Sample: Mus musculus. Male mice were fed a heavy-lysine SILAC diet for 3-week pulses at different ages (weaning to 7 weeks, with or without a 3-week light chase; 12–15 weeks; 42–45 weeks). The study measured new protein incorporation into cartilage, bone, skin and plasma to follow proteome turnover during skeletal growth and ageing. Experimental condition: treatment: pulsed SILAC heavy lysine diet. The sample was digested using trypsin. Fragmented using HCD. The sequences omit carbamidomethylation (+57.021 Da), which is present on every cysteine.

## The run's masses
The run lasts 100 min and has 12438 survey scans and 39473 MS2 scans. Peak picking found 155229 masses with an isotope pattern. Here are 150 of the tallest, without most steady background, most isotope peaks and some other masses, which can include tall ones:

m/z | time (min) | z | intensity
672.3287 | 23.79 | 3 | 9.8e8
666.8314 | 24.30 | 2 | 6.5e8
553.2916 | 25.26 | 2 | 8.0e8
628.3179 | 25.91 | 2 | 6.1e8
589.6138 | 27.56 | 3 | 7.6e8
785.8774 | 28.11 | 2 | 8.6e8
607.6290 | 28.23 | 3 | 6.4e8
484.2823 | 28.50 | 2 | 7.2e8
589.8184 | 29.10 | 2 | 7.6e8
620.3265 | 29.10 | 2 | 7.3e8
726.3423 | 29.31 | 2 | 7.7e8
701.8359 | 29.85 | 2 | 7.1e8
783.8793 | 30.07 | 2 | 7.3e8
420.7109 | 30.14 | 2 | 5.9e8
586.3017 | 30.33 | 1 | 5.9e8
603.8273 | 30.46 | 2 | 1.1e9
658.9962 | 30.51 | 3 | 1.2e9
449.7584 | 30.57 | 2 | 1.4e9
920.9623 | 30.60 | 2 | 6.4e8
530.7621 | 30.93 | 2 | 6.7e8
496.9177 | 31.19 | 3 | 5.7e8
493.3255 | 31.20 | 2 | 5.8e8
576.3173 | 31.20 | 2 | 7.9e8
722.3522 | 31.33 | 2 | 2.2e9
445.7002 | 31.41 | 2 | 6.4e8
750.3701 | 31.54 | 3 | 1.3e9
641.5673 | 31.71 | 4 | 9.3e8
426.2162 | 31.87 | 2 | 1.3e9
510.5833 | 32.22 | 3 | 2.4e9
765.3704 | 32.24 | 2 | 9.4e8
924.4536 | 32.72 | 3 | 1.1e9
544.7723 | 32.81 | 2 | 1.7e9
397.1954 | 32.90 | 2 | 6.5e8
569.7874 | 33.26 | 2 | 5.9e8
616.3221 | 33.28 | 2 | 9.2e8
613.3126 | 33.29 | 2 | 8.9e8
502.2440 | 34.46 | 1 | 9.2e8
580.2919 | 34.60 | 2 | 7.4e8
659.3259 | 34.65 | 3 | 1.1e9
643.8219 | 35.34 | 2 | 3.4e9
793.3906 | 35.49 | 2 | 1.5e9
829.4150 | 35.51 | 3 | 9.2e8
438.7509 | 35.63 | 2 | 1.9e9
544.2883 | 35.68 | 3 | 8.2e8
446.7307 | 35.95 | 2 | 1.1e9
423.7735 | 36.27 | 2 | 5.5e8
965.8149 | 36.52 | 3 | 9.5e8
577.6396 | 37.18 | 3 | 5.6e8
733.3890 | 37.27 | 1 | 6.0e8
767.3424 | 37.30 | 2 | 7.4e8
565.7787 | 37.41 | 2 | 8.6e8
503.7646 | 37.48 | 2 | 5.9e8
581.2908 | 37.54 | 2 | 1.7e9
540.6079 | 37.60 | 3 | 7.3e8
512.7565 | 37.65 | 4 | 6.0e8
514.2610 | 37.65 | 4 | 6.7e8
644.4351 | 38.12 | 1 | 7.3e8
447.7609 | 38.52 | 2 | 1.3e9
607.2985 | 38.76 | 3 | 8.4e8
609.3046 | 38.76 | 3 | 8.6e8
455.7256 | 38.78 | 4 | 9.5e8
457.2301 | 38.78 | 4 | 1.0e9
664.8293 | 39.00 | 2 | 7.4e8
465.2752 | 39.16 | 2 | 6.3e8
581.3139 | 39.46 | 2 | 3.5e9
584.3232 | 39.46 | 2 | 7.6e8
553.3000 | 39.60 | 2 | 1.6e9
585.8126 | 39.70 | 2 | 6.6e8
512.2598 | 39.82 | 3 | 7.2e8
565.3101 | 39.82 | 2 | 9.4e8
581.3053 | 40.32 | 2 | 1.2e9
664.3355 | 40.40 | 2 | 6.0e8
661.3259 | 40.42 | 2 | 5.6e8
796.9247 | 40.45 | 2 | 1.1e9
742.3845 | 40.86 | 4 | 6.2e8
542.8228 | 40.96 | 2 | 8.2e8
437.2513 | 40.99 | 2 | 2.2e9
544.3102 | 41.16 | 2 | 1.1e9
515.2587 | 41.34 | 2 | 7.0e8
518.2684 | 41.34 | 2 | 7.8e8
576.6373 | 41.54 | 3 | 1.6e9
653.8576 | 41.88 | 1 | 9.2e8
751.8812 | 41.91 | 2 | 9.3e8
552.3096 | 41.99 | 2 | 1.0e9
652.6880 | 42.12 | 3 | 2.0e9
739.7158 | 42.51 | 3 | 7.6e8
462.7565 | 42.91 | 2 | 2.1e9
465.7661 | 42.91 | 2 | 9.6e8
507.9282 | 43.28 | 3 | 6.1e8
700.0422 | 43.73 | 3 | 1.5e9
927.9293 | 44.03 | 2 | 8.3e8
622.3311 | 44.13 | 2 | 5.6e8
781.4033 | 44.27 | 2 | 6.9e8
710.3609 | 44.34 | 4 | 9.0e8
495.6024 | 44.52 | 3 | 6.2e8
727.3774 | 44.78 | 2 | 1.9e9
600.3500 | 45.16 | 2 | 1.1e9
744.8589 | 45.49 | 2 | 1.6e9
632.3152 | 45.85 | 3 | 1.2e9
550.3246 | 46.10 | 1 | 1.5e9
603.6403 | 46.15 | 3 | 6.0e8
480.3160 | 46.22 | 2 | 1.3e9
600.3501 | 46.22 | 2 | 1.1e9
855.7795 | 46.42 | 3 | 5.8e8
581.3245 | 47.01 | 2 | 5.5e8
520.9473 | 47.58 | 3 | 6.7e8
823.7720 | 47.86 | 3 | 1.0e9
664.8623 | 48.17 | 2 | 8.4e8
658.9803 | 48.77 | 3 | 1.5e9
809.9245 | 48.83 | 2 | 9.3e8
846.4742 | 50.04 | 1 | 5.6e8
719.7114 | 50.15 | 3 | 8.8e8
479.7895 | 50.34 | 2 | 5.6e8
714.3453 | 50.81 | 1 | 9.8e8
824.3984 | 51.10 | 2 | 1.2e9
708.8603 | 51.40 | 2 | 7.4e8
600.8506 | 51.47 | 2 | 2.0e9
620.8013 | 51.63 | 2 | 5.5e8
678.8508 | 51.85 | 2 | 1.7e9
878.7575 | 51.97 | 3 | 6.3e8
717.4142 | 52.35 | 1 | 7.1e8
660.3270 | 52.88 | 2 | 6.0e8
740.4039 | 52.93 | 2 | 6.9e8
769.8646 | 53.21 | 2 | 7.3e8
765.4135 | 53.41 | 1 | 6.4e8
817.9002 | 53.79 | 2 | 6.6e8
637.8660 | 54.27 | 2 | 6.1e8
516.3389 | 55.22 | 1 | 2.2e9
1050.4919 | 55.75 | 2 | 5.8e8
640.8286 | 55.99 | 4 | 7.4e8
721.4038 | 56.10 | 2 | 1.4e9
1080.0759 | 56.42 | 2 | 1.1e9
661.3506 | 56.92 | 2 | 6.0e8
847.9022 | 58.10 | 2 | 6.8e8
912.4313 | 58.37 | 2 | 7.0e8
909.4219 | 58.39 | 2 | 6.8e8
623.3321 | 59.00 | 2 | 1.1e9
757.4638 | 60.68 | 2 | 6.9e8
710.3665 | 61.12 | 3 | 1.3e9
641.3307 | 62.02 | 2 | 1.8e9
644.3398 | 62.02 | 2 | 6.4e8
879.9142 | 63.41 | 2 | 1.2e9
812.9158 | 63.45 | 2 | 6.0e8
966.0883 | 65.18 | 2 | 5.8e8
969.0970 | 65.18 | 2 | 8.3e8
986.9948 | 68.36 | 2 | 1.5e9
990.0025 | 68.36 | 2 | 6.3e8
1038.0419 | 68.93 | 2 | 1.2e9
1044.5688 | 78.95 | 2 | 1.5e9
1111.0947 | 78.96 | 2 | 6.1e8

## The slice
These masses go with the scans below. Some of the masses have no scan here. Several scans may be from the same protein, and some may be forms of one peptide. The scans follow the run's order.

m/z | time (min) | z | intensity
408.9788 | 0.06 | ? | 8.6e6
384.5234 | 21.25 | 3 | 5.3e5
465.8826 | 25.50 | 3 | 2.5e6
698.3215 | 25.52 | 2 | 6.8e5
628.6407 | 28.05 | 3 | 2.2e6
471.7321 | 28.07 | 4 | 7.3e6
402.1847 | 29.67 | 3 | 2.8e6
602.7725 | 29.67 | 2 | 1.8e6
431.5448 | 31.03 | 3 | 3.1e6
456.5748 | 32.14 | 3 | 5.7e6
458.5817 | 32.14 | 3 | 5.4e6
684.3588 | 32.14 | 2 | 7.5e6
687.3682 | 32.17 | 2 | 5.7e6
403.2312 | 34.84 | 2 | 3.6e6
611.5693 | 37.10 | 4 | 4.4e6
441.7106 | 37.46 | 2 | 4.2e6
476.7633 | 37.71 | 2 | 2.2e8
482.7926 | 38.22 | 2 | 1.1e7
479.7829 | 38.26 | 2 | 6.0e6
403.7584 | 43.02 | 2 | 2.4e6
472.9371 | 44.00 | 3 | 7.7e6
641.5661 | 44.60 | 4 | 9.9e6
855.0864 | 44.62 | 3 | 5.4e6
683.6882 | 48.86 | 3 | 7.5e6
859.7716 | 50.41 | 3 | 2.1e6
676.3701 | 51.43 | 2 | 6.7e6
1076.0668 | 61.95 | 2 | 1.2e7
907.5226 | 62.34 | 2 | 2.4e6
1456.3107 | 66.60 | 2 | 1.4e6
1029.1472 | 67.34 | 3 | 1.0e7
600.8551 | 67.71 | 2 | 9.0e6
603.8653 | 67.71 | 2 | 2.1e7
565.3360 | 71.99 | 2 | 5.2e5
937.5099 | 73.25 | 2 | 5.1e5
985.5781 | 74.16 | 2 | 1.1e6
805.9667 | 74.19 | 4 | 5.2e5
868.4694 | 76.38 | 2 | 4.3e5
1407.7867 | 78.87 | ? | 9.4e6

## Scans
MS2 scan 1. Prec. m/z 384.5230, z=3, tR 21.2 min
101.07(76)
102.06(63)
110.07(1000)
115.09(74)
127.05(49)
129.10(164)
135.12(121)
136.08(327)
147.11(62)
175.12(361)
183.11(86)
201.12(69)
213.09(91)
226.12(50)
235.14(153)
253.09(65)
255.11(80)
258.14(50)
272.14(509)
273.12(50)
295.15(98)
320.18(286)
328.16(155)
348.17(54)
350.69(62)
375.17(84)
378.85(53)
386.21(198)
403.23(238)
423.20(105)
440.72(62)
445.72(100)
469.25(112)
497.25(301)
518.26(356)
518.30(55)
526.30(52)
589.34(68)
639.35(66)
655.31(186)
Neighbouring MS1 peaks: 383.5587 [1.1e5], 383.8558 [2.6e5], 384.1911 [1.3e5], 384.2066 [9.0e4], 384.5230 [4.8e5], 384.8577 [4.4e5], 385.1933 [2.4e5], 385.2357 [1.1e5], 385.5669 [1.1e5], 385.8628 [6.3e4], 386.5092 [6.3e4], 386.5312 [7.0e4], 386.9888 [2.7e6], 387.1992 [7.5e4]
Marked peaks: immonium Q (101.07) | immonium H (110.07) | y1 (175.12) | internal DP (213.09) | internal PQ (226.12) | internal HD (253.09) | b2-17 (255.11) | b2 (272.14) | y2-17 (273.12) | y5(2+) (328.16) | b6(2+) (375.17) | precursor-17(3+) (378.85) | y3 (403.23) | b7-17(2+) (423.20) | y7(2+) (440.72) | b4 (497.25) | y4 (518.26) | y5 (655.31)
Peptide: RDPQHDLDR (prob. 99%)

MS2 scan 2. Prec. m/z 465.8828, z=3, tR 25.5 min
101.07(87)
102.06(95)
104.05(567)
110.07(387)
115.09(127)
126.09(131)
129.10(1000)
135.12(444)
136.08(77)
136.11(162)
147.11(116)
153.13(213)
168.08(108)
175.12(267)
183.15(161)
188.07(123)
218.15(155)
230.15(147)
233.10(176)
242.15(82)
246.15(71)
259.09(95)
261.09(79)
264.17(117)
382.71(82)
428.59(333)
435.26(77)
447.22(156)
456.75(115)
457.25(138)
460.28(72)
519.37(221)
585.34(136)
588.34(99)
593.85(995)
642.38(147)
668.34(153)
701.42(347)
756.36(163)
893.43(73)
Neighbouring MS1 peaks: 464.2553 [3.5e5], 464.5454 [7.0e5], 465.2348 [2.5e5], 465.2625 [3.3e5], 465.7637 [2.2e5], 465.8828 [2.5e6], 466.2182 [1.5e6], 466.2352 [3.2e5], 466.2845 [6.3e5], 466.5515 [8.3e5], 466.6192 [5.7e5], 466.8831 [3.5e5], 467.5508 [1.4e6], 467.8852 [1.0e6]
Marked peaks: immonium Q (101.07) | immonium E (102.06) | immonium M (104.05) | immonium H (110.07) | y1-18 (135.12) | y1-17 (136.11) | y1 (153.13) | a2 (233.10) | b2 (261.09) | y2-17 (264.17) | y7(2+) (447.22) | y6 (756.36) | y7 (893.43)
Peptide: MEELHSQEMQK[Label:13C(6)] (prob. 85%)

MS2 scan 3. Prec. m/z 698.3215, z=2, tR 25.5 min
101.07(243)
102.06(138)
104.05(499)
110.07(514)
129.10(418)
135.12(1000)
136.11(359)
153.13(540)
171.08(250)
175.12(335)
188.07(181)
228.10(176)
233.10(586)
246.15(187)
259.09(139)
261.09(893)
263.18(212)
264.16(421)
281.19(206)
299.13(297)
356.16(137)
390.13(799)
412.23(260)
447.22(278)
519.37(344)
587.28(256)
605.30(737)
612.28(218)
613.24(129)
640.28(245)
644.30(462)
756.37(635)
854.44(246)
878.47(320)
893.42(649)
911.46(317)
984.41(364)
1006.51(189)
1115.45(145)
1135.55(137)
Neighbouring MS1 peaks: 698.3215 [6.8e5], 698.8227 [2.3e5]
Same neutral mass as scan 2, at another charge and at about the same time. Shared peaks include scan 2's b2, y1, y6, y7 and y7(2+).
Marked peaks: immonium Q (101.07) | immonium E (102.06) | immonium M (104.05) | immonium H (110.07) | y1-18 (135.12) | y1-17 (136.11) | y1 (153.13) | a2 (233.10) | internal EE (259.09) | b2 (261.09) | y2-18 (263.18) | y2-17 (264.16) | y2 (281.19) | b3 (390.13) | y3 (412.23) | y7(2+) (447.22) | a5 (612.28) | b5 (640.28) | y6 (756.37) | y7 (893.42) | b8 (984.41) | y8 (1006.51) | b9 (1115.45) | y9 (1135.55)
Peptide: MEELHSQEMQK[Label:13C(6)] (prob. 99%)

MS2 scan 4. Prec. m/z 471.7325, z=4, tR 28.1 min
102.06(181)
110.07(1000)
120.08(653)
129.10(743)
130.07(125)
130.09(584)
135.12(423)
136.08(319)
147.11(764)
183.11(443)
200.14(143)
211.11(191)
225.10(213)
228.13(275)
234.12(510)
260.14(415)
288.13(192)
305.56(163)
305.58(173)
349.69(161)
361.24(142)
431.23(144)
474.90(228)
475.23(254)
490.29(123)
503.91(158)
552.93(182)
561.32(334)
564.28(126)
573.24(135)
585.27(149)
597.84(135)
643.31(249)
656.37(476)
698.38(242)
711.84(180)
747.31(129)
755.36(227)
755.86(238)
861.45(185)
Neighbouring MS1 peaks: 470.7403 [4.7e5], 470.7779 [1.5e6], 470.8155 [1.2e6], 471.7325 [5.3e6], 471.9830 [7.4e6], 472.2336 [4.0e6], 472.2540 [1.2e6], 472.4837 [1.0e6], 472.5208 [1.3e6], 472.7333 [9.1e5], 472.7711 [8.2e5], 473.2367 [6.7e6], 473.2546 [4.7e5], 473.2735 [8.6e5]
Marked peaks: immonium E (102.06) | immonium H (110.07) | immonium F (120.08) | y1-18 (129.10) | y1-17 (130.09) | immonium Y (136.08) | y1 (147.11) | a2 (200.14) | b2-17 (211.11) | internal SH (225.10) | b2 (228.13) | y6(2+) (349.69) | y3 (361.24) | y7(2+) (431.23) | y12(3+) (474.90) | y12(3+) 13C (475.23) | y4 (490.29) | y13(3+) (503.91) | y14(3+) (552.93) | y5 (561.32) | y9(2+) (564.28) | y11(2+) (643.31) | y6 (698.38) | y12(2+) (711.84) | y13(2+) (755.36) | y13(2+) 13C (755.86) | y7 (861.45)
Peptide: LNFSHGTHEYHAETIK (prob. 99%)

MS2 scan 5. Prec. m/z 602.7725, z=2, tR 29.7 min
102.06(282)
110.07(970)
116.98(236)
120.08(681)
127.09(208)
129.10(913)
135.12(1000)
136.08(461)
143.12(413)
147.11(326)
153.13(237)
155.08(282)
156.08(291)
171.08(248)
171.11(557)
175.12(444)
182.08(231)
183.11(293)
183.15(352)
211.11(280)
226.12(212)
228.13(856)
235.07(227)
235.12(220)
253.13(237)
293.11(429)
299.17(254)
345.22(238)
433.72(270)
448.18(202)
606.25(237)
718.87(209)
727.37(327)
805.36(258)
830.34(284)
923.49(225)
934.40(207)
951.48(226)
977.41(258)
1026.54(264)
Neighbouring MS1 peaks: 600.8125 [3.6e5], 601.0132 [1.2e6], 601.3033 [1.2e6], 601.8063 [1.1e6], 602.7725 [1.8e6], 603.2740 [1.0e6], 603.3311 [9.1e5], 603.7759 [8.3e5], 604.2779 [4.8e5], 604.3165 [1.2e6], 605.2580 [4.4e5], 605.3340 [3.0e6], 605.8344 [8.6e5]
Marked peaks: immonium E (102.06) | immonium H (110.07) | immonium F (120.08) | immonium Y (136.08) | y1 (182.08) | b2-17 (211.11) | b2 (228.13) | y2-18 (293.11) | y3 (448.18) | y5 (606.25) | y7 (830.34) | y8 (977.41)
Peptide: LNFSHGTHEY (prob. 99%)

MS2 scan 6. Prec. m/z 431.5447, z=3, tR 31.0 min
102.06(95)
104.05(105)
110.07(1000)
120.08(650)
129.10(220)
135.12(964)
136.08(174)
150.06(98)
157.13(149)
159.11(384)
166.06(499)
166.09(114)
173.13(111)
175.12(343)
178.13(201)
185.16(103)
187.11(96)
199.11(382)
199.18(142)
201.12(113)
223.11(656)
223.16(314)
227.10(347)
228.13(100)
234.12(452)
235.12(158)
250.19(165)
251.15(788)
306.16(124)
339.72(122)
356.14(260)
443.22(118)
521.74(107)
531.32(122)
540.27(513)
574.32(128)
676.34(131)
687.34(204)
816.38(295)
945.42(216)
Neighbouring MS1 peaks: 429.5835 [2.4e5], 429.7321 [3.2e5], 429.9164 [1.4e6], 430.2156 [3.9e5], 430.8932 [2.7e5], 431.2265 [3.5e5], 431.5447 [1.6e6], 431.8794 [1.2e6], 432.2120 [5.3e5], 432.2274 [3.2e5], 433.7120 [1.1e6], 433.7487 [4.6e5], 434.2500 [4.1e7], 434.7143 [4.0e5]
Marked peaks: immonium E (102.06) | immonium M (104.05) | immonium H (110.07) | immonium F (120.08) | y1 (175.12) | internal PE-28 (199.11) | a2 (223.16) | internal PE (227.10) | internal HP (235.12) | b2 (251.15) | y2 (306.16) | internal PEE (356.14) | y3 (443.22) | y8(2+) (521.74) | y4 (540.27) | y5 (687.34) | y6 (816.38) | y7 (945.42)
Peptide: LHPEEFPHMR (prob. 99%)

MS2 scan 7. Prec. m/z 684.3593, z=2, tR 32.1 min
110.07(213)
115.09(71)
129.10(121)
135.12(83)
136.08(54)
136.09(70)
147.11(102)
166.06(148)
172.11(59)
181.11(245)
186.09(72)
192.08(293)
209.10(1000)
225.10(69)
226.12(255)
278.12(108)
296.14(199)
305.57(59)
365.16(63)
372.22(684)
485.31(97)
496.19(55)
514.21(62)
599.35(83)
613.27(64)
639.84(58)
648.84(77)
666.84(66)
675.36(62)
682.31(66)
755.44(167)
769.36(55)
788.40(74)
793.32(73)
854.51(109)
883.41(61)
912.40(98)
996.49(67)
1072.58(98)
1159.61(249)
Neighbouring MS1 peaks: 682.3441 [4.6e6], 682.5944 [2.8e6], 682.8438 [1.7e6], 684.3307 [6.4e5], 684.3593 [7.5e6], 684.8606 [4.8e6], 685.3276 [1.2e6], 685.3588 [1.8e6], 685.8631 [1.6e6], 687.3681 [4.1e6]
Marked peaks: immonium H (110.07) | y1-18 (129.10) | y1 (147.11) | a2 (181.11) | b2 (209.10) | internal HS (225.10) | internal PQ (226.12) | b3-18 (278.12) | b3 (296.14) | b4-18 (365.16) | y3 (372.22) | y4 (485.31) | b5-18 (496.19) | b5 (514.21) | y5 (599.35) | b6 (613.27) | y12-18(2+) (639.84) | y12(2+) (648.84) | precursor-18(2+) (675.36) | y7 (755.44) | b8 (769.36) | y8 (854.51) | b9 (883.41) | b10 (996.49) | y10 (1072.58) | y11 (1159.61)
Peptide: AHSSMVGVNLPQK (prob. 99%)

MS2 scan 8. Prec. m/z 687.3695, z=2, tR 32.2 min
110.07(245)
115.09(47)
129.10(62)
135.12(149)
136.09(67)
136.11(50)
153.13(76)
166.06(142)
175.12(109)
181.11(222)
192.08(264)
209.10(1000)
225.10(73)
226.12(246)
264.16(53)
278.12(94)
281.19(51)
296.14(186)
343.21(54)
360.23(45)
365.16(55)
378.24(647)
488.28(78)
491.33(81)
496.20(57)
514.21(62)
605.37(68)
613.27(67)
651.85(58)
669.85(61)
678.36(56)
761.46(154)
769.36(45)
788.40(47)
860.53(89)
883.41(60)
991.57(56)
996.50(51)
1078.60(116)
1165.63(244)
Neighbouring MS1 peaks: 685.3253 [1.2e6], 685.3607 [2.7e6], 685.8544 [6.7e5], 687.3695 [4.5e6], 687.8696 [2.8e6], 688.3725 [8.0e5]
Compared with scan 7, the neutral mass is about 6.02 Da heavier. Recurring here: that scan's b2, b3, b5, b6, b8, b9 and b10. Shifted by that mass: that scan's y1 to 153.13, y3 to 378.24, y4 to 491.33, y5 to 605.37, y7 to 761.46.
Marked peaks: immonium H (110.07) | y1-18 (135.12) | y1-17 (136.11) | y1 (153.13) | a2 (181.11) | b2 (209.10) | internal HS (225.10) | internal PQ (226.12) | y2-17 (264.16) | b3-18 (278.12) | y2 (281.19) | b3 (296.14) | y3-18 (360.23) | b4-18 (365.16) | y3 (378.24) | y4 (491.33) | b5-18 (496.20) | b5 (514.21) | y5 (605.37) | b6 (613.27) | y12(2+) (651.85) | precursor-18(2+) (678.36) | y7 (761.46) | b8 (769.36) | y8 (860.53) | b9 (883.41) | y9 (991.57) | b10 (996.50) | y10 (1078.60) | y11 (1165.63)
Peptide: AHSSMVGVNLPQK[Label:13C(6)] (prob. 99%)

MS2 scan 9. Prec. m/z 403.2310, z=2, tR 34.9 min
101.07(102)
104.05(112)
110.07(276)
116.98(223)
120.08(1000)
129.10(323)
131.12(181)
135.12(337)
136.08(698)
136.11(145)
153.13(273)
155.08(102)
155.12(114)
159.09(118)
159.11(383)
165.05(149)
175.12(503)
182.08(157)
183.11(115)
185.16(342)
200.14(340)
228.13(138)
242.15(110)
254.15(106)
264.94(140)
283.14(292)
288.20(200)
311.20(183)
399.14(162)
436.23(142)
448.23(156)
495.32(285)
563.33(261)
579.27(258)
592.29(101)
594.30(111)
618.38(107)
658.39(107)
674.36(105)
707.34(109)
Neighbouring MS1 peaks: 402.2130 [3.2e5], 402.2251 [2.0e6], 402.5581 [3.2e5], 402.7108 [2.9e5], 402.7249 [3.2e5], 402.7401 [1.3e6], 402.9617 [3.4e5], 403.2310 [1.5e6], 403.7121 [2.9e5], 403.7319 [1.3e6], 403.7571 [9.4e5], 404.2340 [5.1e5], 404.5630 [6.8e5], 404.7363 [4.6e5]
Marked peaks: immonium F (120.08) | y1-18 (135.12) | immonium Y (136.08) | y1-17 (136.11) | y1 (153.13) | a2 (283.14) | y3 (311.20) | y5 (495.32) | y6 (658.39)
Peptide: FYALSAK[Label:13C(6)] (prob. 80%)

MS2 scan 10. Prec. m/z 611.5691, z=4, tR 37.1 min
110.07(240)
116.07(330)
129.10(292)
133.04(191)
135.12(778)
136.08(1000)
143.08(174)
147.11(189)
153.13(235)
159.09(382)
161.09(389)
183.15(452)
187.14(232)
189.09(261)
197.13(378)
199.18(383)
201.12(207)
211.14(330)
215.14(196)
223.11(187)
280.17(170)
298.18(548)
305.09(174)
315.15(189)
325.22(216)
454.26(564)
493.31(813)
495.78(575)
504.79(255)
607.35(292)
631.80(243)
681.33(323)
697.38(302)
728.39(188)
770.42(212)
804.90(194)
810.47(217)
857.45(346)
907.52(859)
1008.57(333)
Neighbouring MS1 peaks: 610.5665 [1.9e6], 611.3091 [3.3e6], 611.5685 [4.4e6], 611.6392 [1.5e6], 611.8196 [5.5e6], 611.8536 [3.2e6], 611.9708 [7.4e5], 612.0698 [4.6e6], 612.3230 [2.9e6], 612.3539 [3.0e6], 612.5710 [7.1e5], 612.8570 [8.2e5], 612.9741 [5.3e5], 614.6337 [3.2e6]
Marked peaks: immonium H (110.07) | y1-18 (135.12) | immonium Y (136.08) | y1 (153.13) | a2 (161.09) | b2 (189.09) | internal PLS-18 (280.17) | internal PLS (298.18) | y3 (325.22) | y5 (493.31) | y6 (607.35) | y7 (770.42) | y8 (857.45)
Peptide: TSEANHDSSLK[Label:13C(6)]PLSISYNPATAK[Label:13C(6)] (prob. 90%)

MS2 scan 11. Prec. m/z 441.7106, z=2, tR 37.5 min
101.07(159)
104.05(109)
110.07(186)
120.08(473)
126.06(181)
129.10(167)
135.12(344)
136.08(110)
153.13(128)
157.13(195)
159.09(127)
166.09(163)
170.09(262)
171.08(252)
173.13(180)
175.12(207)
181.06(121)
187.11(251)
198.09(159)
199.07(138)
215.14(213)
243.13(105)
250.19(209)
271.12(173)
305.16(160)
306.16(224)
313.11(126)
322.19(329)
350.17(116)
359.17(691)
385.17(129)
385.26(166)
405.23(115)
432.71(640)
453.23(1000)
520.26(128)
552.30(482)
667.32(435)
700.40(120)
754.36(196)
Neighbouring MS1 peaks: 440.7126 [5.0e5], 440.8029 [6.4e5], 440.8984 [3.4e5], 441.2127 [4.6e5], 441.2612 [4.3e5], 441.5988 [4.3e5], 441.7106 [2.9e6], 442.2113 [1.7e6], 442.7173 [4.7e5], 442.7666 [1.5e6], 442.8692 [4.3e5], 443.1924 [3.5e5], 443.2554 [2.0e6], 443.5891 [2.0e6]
Marked peaks: a1 (101.07) | immonium M (104.05) | immonium F (120.08) | y1 (166.09) | b2-18 (198.09) | b2-17 (199.07) | y2-17 (305.16) | b3-18 (313.11) | y2 (322.19) | b6-18(2+) (350.17) | b6(2+) (359.17) | precursor-18(2+) (432.71) | y3 (453.23) | y4 (552.30) | y5 (667.32) | y6 (754.36)
Peptide: QSDVMRF (prob. 99%)

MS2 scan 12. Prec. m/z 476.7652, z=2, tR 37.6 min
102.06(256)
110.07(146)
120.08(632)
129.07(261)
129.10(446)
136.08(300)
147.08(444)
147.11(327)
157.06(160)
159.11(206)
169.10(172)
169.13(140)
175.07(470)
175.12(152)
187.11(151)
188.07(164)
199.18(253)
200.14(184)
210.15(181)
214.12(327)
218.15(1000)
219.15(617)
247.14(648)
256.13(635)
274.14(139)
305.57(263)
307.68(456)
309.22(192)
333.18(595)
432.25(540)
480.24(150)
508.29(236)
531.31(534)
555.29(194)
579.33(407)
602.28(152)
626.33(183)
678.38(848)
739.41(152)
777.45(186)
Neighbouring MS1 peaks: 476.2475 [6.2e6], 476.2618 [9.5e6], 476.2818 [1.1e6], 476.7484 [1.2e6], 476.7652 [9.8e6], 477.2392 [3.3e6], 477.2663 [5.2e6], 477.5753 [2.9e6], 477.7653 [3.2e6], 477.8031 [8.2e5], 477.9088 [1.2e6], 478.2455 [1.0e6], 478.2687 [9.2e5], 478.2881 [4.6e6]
Marked peaks: immonium F (120.08) | y1-18 (129.10) | a2 (147.08) | y1 (147.11) | b2-18 (157.06) | internal SV-28 (159.11) | internal SV-18 (169.10) | b2 (175.07) | internal SV (187.11) | y2-18 (200.14) | y2 (218.15) | internal VF-28 (219.15) | internal VF (247.14) | b3-18 (256.13) | b3 (274.14) | y3 (333.18) | y4 (432.25) | y5 (531.31) | y6 (678.38) | y7 (777.45)
Peptide: SSVFVVDAK via the M+1 peak (prob. 90%)

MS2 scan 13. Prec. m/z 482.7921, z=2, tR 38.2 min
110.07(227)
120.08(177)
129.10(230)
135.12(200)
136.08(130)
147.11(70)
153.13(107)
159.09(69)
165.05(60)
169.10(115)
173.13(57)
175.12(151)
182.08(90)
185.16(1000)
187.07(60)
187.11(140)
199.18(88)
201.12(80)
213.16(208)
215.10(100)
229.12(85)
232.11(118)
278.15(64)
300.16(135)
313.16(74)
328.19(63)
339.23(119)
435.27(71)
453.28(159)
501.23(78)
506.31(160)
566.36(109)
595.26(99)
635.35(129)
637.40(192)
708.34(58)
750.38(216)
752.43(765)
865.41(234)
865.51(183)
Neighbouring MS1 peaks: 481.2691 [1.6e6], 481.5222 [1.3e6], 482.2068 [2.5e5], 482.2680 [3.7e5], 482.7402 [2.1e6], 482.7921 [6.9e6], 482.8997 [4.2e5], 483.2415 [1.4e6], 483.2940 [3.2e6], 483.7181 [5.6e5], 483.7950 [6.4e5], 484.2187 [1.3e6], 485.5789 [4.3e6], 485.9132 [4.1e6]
Marked peaks: y1-18 (135.12) | y1 (153.13) | internal SV-18 (169.10) | a2 (185.16) | internal DA (187.07) | internal SV (187.11) | internal LD-28 (201.12) | b2 (213.16) | internal LD (229.12) | internal LDA (300.16) | b3 (328.19) | y3 (339.23) | y4-18 (435.27) | y4 (453.28) | y5 (566.36) | y6 (637.40) | y7 (752.43) | y8 (865.51)
Peptide: VLDALNSVK[Label:13C(6)] (prob. 99%)

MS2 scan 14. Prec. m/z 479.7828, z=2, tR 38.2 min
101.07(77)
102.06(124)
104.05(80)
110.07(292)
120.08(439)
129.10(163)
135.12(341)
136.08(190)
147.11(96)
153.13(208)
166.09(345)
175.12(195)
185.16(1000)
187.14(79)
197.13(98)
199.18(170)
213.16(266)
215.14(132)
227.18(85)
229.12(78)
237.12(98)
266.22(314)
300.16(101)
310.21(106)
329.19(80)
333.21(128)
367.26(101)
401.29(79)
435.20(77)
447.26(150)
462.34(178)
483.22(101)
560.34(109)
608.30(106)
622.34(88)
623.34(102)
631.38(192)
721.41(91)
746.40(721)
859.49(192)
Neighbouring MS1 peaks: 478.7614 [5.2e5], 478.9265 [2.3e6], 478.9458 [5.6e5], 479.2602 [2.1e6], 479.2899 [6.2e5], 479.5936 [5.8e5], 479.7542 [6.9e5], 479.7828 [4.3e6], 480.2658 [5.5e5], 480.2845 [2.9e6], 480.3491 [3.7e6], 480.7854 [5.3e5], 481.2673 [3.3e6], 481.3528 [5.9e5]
Against scan 13, this peptide measures about 6.02 Da lighter. The peaks in common include scan 13's b2. Moved by the same mass: scan 13's y1 to 147.11, y3 to 333.21, y4 to 447.26, y5 to 560.34, y6 to 631.38.
Marked peaks: y1-18 (129.10) | y1 (147.11) | a2 (185.16) | b2 (213.16) | internal LDA (300.16) | y3 (333.21) | y4 (447.26) | y5 (560.34) | y6 (631.38) | y7 (746.40) | y8 (859.49)
Peptide: VLDALNSVK (prob. 99%)

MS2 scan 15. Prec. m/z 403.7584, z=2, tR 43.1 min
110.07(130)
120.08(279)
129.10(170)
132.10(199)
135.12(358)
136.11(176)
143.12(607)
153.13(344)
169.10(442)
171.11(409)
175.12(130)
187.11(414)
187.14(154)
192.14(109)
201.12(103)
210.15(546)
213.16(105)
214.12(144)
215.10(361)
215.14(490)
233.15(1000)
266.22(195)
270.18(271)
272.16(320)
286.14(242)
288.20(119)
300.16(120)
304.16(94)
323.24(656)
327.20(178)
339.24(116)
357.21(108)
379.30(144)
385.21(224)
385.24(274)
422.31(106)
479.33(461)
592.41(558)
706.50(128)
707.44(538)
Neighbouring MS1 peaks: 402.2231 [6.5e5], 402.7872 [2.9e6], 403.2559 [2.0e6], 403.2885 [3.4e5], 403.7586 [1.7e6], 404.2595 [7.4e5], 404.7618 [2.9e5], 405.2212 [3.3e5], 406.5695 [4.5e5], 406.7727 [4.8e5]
Marked peaks: y1-18 (135.12) | y1-17 (136.11) | y1 (153.13) | a2 (187.11) | y2-18 (192.14) | y2 (210.15) | b2 (215.10) | internal LGV (270.18) | internal DLG (286.14) | y3 (323.24) | internal GVLG (327.20) | a4 (357.21) | b4 (385.21) | y4 (422.31) | y5 (479.33) | y6 (592.41) | y7 (707.44)
Peptide: VDLGVLGK[Label:13C(6)] (prob. 99%)

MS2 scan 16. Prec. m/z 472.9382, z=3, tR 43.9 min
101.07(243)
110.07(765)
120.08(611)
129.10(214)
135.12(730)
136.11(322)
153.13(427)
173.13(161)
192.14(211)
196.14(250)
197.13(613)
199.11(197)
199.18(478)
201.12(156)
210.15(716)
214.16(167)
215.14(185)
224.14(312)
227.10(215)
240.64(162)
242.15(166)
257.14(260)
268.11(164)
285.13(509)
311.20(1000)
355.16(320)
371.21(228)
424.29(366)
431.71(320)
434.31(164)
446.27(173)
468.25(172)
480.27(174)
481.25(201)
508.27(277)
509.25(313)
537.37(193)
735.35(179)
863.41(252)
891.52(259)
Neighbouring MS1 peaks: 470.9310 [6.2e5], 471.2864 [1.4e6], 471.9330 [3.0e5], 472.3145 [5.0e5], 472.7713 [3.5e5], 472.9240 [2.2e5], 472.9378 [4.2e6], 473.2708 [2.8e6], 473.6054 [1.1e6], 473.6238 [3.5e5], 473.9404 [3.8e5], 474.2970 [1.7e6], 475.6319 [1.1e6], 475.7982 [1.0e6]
Marked peaks: a1 (101.07) | immonium H (110.07) | immonium F (120.08) | y1-18 (135.12) | y1-17 (136.11) | y1 (153.13) | y2-18 (192.14) | internal IT-18 (197.13) | internal PE-28 (199.11) | y2 (210.15) | a2 (214.16) | internal IT (215.14) | b2-18 (224.14) | internal PE (227.10) | b2 (242.15) | internal FH-28 (257.14) | internal FH (285.13) | y3 (311.20) | internal PEQ (355.16) | b3-18 (371.21) | y4 (424.29) | b7-18(2+) (431.71) | y8(2+) (446.27) | internal PEQL (468.25) | b4-18 (508.27) | b4-17 (509.25) | y5 (537.37) | b6-17 (735.35) | b7-17 (863.41) | y8 (891.52)
Peptide: QLFHPEQLITGK[Label:13C(6)] (prob. 99%)

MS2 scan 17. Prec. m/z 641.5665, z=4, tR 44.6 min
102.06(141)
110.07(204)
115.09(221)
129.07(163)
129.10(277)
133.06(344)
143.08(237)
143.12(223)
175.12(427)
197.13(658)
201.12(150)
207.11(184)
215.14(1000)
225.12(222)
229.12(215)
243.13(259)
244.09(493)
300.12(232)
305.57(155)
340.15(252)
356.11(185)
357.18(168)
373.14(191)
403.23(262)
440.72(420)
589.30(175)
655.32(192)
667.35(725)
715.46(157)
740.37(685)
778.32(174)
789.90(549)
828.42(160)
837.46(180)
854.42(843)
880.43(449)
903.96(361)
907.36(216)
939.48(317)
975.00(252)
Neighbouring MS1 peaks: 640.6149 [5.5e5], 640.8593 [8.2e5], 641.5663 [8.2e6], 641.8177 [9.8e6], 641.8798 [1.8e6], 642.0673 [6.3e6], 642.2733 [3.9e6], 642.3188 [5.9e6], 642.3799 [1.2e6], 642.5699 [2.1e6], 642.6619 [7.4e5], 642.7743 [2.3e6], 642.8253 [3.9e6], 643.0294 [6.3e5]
Against scan 1, the neutral mass is about 1411.69 Da heavier. Shared peaks include scan 1's y1, y3, y5 and y7(2+).
Marked peaks: a1 (102.06) | immonium H (110.07) | internal AA-28 (115.09) | internal AA (143.08) | y1 (175.12) | internal ID-28 (201.12) | a2 (215.14) | b2-18 (225.12) | internal ID (229.12) | b2 (243.13) | internal DQ (244.09) | b3-18 (340.15) | internal IDQ (357.18) | internal DQE (373.14) | y3 (403.23) | y7(2+) (440.72) | y5 (655.32) | y12(2+) (740.37) | y13(2+) (789.90) | y14(2+) (854.42) | y7 (880.43) | y15(2+) (903.96) | y16(2+) (939.48) | y17(2+) (975.00)
Peptide: EIDQEAAVEVSQLRDPQHDLDR (prob. 99%)

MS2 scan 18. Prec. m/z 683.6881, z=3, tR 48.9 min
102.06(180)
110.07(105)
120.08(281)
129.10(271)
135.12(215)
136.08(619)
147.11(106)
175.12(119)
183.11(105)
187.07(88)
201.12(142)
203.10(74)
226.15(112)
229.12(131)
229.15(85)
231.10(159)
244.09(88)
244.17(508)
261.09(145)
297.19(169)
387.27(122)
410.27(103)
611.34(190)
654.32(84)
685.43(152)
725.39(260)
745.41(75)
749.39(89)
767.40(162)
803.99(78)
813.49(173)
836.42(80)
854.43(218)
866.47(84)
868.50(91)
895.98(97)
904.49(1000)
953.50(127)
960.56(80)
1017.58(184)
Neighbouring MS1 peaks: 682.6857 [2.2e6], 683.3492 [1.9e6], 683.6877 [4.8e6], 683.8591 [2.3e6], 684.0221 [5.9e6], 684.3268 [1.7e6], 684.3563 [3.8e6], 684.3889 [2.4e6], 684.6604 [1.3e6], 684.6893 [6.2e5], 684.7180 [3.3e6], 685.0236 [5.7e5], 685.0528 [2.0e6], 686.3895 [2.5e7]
Marked peaks: a1 (102.06) | immonium F (120.08) | y1-18 (135.12) | internal GAD (244.09) | y3 (297.19) | y4 (410.27) | y7 (611.34) | b6 (654.32) | y8 (725.39) | b7-18 (749.39) | b7 (767.40) | y9-18 (836.42) | y9 (854.43) | b8 (866.47) | y10 (953.50)
Peptide: EK[Label:13C(6)]GADFLVTEVENGGSLGSK[Label:13C(6)] (prob. 90%)

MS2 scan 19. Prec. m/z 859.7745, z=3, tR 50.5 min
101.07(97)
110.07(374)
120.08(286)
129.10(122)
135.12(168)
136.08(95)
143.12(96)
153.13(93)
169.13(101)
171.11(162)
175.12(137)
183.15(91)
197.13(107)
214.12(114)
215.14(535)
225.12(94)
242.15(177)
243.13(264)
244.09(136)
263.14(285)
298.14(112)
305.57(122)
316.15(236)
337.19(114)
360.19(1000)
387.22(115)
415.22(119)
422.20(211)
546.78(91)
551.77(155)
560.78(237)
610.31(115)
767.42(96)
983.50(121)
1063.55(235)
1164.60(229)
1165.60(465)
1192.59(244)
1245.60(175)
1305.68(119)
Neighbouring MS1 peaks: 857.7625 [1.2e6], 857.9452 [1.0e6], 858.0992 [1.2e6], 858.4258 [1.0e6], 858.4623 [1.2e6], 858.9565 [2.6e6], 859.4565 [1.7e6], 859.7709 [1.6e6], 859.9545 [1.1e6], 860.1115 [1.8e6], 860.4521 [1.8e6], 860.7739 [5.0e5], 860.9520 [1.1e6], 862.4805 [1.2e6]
Marked peaks: immonium Q (101.07) | immonium H (110.07) | immonium F (120.08) | y1-18 (135.12) | y1 (153.13) | y3(2+) (183.15) | a2 (215.14) | b2-18 (225.12) | b2 (243.13) | b10-18(2+) (551.77) | b10(2+) (560.78) | b11(2+) (610.31) | b9 (983.50) | y11 (1245.60)
Peptide: EIVNVGHSFHVIFDDSSNQSVLK[Label:13C(6)] (prob. 90%)

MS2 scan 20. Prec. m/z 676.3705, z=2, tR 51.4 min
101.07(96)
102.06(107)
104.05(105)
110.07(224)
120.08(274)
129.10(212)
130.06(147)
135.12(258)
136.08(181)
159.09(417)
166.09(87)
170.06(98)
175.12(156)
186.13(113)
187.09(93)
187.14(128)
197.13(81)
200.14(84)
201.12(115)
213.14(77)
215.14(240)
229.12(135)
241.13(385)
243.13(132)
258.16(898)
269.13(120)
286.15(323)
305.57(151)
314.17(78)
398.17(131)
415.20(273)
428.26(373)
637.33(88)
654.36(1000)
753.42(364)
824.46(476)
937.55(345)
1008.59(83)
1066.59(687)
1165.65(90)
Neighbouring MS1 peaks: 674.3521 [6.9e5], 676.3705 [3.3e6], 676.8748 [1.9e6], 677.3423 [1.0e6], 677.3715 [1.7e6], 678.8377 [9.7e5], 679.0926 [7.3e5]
Marked peaks: immonium E (102.06) | immonium W (159.09) | y1 (175.12) | internal VP (197.13) | internal VE-28 (201.12) | internal EL-28 (215.14) | internal VE (229.12) | internal EL (243.13) | a2 (258.16) | b2 (286.15) | internal ELA (314.17) | b3 (415.20) | y4 (428.26) | y6-17 (637.33) | y6 (654.36) | y7 (753.42) | y8 (824.46) | y9 (937.55) | y10 (1066.59) | y11 (1165.65)
Peptide: WVELAVPEGPVR (prob. 99%)

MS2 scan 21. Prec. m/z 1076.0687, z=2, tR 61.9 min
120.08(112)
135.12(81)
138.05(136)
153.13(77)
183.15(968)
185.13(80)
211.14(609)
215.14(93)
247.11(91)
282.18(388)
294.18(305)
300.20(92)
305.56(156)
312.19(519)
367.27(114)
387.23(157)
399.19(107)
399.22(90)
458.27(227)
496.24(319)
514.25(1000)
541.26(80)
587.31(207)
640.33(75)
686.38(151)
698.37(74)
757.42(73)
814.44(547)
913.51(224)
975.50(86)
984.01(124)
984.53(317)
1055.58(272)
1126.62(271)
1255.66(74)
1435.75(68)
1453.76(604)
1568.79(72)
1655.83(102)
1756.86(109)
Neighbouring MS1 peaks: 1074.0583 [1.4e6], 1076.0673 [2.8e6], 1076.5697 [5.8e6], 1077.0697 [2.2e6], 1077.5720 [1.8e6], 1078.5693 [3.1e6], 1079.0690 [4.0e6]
Marked peaks: immonium F (120.08) | y1-18 (135.12) | y1 (153.13) | internal PI-28 (183.15) | b2 (185.13) | internal PI (211.14) | internal IT (215.14) | b3 (282.18) | internal PIT-18 (294.18) | y2 (300.20) | internal PIT (312.19) | y3 (387.23) | internal PTEA (399.19) | y4 (458.27) | internal PITSD (514.25) | internal PTEAAA (541.26) | y5 (587.31) | y6 (686.38) | b7 (698.37) | y7 (757.42) | y8 (814.44) | y9 (913.51) | y20(2+) (984.01) | y10 (984.53) | y11 (1055.58) | y12 (1126.62) | y13 (1255.66) | y15-18 (1435.75) | y15 (1453.76) | y16 (1568.79) | y17 (1655.83) | y18 (1756.86)
Peptide: LAPITSDPTEAAAVGAVEASFK[Label:13C(6)] (prob. 99%)

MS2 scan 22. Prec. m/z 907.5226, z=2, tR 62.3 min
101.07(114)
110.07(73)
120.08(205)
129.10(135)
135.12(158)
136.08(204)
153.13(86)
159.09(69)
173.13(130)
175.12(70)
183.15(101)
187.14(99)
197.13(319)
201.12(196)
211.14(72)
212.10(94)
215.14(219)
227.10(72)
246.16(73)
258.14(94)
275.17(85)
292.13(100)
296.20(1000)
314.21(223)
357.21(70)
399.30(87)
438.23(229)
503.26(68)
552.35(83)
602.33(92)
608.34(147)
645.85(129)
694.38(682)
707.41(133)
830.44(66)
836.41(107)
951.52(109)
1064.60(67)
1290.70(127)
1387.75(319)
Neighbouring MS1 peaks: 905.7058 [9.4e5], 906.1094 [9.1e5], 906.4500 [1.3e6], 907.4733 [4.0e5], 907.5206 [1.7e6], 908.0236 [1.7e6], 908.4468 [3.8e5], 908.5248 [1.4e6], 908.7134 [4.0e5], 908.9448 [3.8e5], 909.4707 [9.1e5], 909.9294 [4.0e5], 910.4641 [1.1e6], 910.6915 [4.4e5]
Marked peaks: immonium Q (101.07) | y1-18 (135.12) | y1 (153.13) | internal TV-28 (173.13) | internal LP-28 (183.15) | a2 (187.14) | b2-18 (197.13) | internal TV (201.12) | internal LP (211.14) | b2 (215.14) | internal PE (227.10) | b3-18 (296.20) | b3 (314.21) | y5 (552.35) | y12(2+) (645.85) | y13(2+) (694.38) | y9 (951.52) | y10 (1064.60) | y12 (1290.70) | y13 (1387.75)
Peptide: LTVLPPELGNLDLTGQK[Label:13C(6)] (prob. 99%)

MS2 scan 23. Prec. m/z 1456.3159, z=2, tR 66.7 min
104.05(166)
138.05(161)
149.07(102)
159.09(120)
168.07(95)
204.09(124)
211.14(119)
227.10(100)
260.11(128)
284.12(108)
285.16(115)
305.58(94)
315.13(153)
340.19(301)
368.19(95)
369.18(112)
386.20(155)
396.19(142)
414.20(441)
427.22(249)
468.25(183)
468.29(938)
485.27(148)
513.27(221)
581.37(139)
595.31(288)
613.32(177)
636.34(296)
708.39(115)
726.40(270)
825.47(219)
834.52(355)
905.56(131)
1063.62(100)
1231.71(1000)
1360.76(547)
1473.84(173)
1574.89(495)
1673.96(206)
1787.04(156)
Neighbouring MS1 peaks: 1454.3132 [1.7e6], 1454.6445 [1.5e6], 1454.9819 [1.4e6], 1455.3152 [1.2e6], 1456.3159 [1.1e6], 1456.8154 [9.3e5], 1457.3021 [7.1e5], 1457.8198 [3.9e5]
Marked peaks: internal PL (211.14) | internal EP (227.10) | internal GGAV (285.16) | internal EGGA (315.13) | internal PLE (340.19) | a5 (386.20) | b5-18 (396.19) | b5 (414.20) | internal PLES (427.22) | y4 (468.29) | a6 (485.27) | b6 (513.27) | y5 (581.37) | internal PLESSV (613.32) | y8 (834.52) | y9 (905.56) | y11 (1063.62) | y13 (1231.71) | y14 (1360.76) | y15 (1473.84) | y16 (1574.89) | y17 (1673.96) | y18 (1787.04)
Peptide: VEGGAVPLESSVLVTIEPAGTAPGVIPPVR (prob. 90%)

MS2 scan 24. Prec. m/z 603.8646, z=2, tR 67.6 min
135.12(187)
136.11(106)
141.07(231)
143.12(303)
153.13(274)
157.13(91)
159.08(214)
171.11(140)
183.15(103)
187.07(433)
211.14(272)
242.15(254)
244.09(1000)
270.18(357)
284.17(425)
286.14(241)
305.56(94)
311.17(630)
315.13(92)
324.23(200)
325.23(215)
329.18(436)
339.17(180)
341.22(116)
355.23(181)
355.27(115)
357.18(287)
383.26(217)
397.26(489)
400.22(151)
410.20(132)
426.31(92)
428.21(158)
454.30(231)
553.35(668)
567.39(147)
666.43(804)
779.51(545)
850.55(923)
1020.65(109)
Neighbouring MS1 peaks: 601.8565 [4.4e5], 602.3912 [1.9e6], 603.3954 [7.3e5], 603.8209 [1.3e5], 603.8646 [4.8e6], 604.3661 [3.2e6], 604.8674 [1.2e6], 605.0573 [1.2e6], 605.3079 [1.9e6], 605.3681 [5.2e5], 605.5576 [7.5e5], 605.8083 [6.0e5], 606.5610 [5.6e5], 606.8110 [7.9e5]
Marked peaks: y1-18 (135.12) | y1-17 (136.11) | internal GL-28 (143.12) | y1 (153.13) | a2 (159.08) | internal GL (171.11) | b2 (187.07) | internal GLA (242.15) | b3 (244.09) | internal LGV (270.18) | y2 (284.17) | internal DGL (286.14) | a4 (329.18) | b4-18 (339.17) | internal GLAI (355.23) | b4 (357.18) | internal ILGV (383.26) | y3 (397.26) | a5 (400.22) | b5-18 (410.20) | b5 (428.21) | y5 (553.35) | y6 (666.43) | y7 (779.51) | y8 (850.55) | y10 (1020.65)
Peptide: ADGLAILGVLMK[Label:13C(6)] (prob. 99%)

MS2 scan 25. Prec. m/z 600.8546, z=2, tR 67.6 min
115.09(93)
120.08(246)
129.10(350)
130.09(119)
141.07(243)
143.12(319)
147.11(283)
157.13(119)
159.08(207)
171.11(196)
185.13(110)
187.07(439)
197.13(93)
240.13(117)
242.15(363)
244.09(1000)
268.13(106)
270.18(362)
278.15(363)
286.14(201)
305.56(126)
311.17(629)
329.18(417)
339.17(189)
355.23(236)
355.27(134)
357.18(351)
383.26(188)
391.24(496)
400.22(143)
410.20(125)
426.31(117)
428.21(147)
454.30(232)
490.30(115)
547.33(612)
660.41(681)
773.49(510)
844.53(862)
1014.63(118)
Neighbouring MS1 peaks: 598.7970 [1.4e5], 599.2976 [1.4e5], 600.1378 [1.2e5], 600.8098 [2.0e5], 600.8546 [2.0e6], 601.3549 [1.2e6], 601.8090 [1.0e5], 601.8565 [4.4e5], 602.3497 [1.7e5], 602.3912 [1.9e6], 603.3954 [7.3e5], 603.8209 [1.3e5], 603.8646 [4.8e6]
Against scan 24, this peptide measures about 6.02 Da lighter. Shared peaks include scan 24's b2, b3, b4 and b5. Shifted by that mass: that scan's y1 to 147.11, y2 to 278.15, y3 to 391.24, y5 to 547.33, y6 to 660.41.
Marked peaks: y1-18 (129.10) | y1-17 (130.09) | internal GL-28 (143.12) | y1 (147.11) | internal LA-28 (157.13) | a2 (159.08) | internal GL (171.11) | internal LA (185.13) | b2 (187.07) | internal GLA (242.15) | b3 (244.09) | internal LGV (270.18) | y2 (278.15) | internal DGL (286.14) | a4 (329.18) | b4-18 (339.17) | internal GLAI (355.23) | b4 (357.18) | internal ILGV (383.26) | y3 (391.24) | a5 (400.22) | b5-18 (410.20) | b5 (428.21) | y4 (490.30) | y5 (547.33) | y6 (660.41) | y7 (773.49) | y8 (844.53) | y10 (1014.63)
Peptide: ADGLAILGVLMK (prob. 99%)

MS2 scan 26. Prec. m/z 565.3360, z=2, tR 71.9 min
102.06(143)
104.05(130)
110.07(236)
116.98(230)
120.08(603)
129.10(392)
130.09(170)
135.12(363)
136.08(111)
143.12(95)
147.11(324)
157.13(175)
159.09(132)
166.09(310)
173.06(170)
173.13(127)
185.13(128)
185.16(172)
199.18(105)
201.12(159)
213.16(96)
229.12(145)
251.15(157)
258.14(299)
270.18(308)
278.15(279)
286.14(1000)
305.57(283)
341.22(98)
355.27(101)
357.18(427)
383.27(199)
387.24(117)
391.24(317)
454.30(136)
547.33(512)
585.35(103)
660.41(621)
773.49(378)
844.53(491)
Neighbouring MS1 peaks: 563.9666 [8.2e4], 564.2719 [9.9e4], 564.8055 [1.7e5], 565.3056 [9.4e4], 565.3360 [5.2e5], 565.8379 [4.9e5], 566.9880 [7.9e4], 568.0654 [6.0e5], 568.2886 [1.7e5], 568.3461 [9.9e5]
Relative to scan 25, this peptide measures about 71.04 Da lighter. The peaks in common include scan 25's y1, y2, y3, y5, y6, y7 and y8. Moved by the same mass: that scan's b3 to 173.06 (b2 here), b4 to 286.14 (b3 here), b5 to 357.18 (b4 here).
Marked peaks: immonium M (104.05) | y1-18 (129.10) | y1-17 (130.09) | y1 (147.11) | internal LA-28 (157.13) | b2 (173.06) | internal LA (185.13) | internal VL-28 (185.16) | internal VL (213.16) | a3 (258.14) | internal LGV (270.18) | y2 (278.15) | b3 (286.14) | b4 (357.18) | internal ILGV (383.27) | y3 (391.24) | y5 (547.33) | y6 (660.41) | y7 (773.49) | y8 (844.53)
Peptide: DGLAILGVLMK (prob. 99%)

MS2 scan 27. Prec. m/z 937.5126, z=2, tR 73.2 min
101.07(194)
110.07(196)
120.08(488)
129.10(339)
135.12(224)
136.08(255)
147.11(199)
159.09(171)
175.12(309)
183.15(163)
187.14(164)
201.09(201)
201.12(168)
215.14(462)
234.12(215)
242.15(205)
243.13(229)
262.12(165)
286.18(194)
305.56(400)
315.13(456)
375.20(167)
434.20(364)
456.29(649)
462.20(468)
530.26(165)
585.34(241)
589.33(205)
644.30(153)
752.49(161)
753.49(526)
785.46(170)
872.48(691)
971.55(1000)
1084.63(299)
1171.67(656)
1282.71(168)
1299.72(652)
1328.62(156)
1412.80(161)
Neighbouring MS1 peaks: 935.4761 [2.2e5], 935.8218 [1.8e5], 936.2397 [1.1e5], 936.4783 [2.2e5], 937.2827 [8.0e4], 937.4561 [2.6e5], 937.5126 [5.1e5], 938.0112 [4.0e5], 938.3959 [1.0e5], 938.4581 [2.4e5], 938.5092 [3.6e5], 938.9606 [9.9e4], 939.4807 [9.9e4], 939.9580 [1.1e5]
Marked peaks: immonium Q (101.07) | immonium F (120.08) | y1 (175.12) | b2 (201.09) | internal SI (201.12) | internal NF-28 (234.12) | internal IQ (242.15) | internal NF (262.12) | b3 (315.13) | internal NFI (375.20) | a4 (434.20) | y4 (456.29) | b4 (462.20) | y5 (585.34) | y7 (785.46) | y8 (872.48) | y9 (971.55) | y10 (1084.63) | y11 (1171.67) | y12-17 (1282.71) | y12 (1299.72) | y13 (1412.80)
Peptide: AENFIQSIVSTVEPALR (prob. 90%)

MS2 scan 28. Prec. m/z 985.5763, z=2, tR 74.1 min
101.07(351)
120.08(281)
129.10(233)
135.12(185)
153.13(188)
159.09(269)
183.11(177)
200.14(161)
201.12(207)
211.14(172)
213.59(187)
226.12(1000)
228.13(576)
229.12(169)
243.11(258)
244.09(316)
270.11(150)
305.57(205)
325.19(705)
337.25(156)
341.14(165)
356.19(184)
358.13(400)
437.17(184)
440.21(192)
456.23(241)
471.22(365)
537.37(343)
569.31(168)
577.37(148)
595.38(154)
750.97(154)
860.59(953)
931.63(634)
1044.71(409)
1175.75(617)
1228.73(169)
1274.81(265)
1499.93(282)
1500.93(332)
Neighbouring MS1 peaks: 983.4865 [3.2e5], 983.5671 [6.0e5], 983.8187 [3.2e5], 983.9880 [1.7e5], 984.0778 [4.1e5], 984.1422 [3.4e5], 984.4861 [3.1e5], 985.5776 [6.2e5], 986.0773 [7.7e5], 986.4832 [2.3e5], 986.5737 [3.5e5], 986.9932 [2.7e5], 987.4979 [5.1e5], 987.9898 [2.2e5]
Marked peaks: immonium Q (101.07) | y1-18 (135.12) | y1 (153.13) | internal IS-18 (183.11) | a2 (200.14) | internal IS (201.12) | internal PL (211.14) | internal PQ (226.12) | b2 (228.13) | internal NQ (243.11) | internal QD (244.09) | internal PQV (325.19) | y3 (337.25) | internal QDP (341.14) | b3 (356.19) | internal NQD (358.13) | internal DPQV (440.21) | internal PQVM (456.23) | b4 (471.22) | y5 (537.37) | internal PQVML (569.31) | internal PLISIA (595.38) | y8 (860.59) | y9 (931.63) | y10 (1044.71) | y11 (1175.75) | y12 (1274.81) | y14 (1499.93) | y14 13C (1500.93)
Peptide: INQDPQVMLAPLISIALK[Label:13C(6)] (prob. 99%)

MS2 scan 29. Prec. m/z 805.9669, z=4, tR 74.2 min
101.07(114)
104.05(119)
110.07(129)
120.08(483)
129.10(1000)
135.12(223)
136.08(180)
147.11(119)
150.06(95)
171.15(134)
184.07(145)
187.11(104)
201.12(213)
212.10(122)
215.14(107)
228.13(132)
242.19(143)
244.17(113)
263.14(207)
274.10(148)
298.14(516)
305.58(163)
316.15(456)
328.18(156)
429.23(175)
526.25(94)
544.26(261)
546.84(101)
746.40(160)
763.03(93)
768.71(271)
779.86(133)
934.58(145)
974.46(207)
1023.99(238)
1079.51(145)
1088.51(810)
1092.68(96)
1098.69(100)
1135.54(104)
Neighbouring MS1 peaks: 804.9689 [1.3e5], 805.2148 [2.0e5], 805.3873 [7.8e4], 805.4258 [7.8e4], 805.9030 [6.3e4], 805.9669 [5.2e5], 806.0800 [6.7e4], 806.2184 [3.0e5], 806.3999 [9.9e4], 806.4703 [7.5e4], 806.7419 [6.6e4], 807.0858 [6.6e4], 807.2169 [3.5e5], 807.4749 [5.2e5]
Marked peaks: none
Peptide: none found

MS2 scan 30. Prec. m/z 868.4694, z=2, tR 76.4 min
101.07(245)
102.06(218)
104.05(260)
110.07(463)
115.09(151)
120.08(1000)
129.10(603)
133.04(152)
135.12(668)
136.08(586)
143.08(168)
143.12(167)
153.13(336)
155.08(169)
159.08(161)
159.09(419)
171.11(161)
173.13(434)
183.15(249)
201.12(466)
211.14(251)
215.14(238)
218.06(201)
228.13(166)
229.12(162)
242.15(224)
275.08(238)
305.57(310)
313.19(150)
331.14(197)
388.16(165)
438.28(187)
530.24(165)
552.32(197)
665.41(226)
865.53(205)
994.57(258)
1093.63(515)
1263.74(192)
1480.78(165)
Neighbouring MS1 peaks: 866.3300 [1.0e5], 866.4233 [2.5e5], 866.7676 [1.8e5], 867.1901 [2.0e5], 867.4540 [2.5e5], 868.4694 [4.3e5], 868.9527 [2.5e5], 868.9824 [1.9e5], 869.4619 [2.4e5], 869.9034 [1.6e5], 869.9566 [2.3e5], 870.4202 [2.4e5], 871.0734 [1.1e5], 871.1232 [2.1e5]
Marked peaks: immonium E (102.06) | a2 (115.09) | immonium C(cam) (133.04) | y1-18 (135.12) | b2 (143.08) | y1 (153.13) | immonium W (159.09) | internal AIG (242.15) | internal GCG (275.08) | b4 (313.19) | internal IGC (331.14) | internal IGCG (388.16) | y3 (438.28) | b6 (530.24) | y4 (552.32) | y5 (665.41) | y7 (865.53) | y8 (994.57) | y9 (1093.63) | y11 (1263.74) | y13 (1480.78)
Peptide: AAIGCGIVESILNWVK[Label:13C(6)] (prob. 90%)

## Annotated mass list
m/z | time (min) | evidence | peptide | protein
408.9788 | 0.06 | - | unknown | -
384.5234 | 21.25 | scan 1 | RDPQHDLDR | Uqcrfs1
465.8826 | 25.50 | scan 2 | MEELHSQEMQK[Label:13C(6)] | Sfpq
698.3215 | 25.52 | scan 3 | MEELHSQEMQK[Label:13C(6)] | Sfpq
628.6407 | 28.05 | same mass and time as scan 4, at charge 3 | LNFSHGTHEYHAETIK | Pkm
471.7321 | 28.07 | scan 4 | LNFSHGTHEYHAETIK | Pkm
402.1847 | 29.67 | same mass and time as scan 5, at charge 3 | LNFSHGTHEY | Pkm
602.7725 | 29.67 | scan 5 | LNFSHGTHEY | Pkm
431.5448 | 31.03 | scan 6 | LHPEEFPHMR | Rcn3
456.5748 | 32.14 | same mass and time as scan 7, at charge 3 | AHSSMVGVNLPQK | Pgk1
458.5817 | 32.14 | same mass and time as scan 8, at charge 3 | AHSSMVGVNLPQK[Label:13C(6)] | Pgk1
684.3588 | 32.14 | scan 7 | AHSSMVGVNLPQK | Pgk1
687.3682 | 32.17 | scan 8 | AHSSMVGVNLPQK[Label:13C(6)] | Pgk1
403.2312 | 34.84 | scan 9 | FYALSAK[Label:13C(6)] (uncertain) | Calr, if the peptide is right
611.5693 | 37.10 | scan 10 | TSEANHDSSLK[Label:13C(6)]PLSISYNPATAK[Label:13C(6)] | Ca1
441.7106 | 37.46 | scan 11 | QSDVMRF | Rpl15
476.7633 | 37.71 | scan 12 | SSVFVVDAK via the M+1 peak | Myh4 (or a close relative)
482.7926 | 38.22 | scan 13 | VLDALNSVK[Label:13C(6)] | Ca1
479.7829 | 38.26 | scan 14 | VLDALNSVK | Ca1
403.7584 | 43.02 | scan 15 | VDLGVLGK[Label:13C(6)] | Pgm1
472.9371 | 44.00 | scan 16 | QLFHPEQLITGK[Label:13C(6)] | Tuba1b (or a close relative)
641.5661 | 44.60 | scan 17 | EIDQEAAVEVSQLRDPQHDLDR | Uqcrfs1
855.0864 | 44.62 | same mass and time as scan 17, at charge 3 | EIDQEAAVEVSQLRDPQHDLDR | Uqcrfs1
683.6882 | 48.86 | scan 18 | EK[Label:13C(6)]GADFLVTEVENGGSLGSK[Label:13C(6)] | Pkm
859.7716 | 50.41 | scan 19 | EIVNVGHSFHVIFDDSSNQSVLK[Label:13C(6)] | Ca1
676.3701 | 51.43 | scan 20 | WVELAVPEGPVR | Obscn
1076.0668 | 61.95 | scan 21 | LAPITSDPTEAAAVGAVEASFK[Label:13C(6)] | Pkm
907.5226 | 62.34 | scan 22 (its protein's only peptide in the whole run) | LTVLPPELGNLDLTGQK[Label:13C(6)] | Rsu1 (rests on one peptide)
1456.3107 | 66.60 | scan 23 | VEGGAVPLESSVLVTIEPAGTAPGVIPPVR | Hspg2
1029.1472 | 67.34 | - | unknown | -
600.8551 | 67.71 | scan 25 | ADGLAILGVLMK | Ca1
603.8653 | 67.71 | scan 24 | ADGLAILGVLMK[Label:13C(6)] | Ca1
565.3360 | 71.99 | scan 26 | DGLAILGVLMK | Ca1
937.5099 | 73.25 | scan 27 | AENFIQSIVSTVEPALR | Pgm1
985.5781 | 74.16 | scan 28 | INQDPQVMLAPLISIALK[Label:13C(6)] | Pgm1
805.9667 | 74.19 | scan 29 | unknown | -
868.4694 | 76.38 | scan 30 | AAIGCGIVESILNWVK[Label:13C(6)] | Top2a
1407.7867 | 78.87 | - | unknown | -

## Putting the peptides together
- Scans 1 and 17: 2 peptides of Cytochrome b-c1 complex subunit Rieske, mitochondrial (Uqcrfs1, Q9CR68). These scans cover residues 183-204 of its 274 residues.
- Scans 4, 5, 18 and 21: 4 peptides of Pyruvate kinase PKM (Pkm, P52480). These scans cover residues 74-89, 187-206 and 401-422 of its 531 residues.
- Scans 10, 13, 14, 19, 24, 25 and 26: 5 peptides of Carbonic anhydrase 1 (Ca1, P13634). These scans cover residues 36-81, 139-150 and 161-169 of its 261 residues.
- Scans 15, 27 and 28: 3 peptides of Phosphoglucomutase-1 (Pgm1, Q9D0F9). These scans cover residues 36-52, 165-172 and 528-545 of its 562 residues.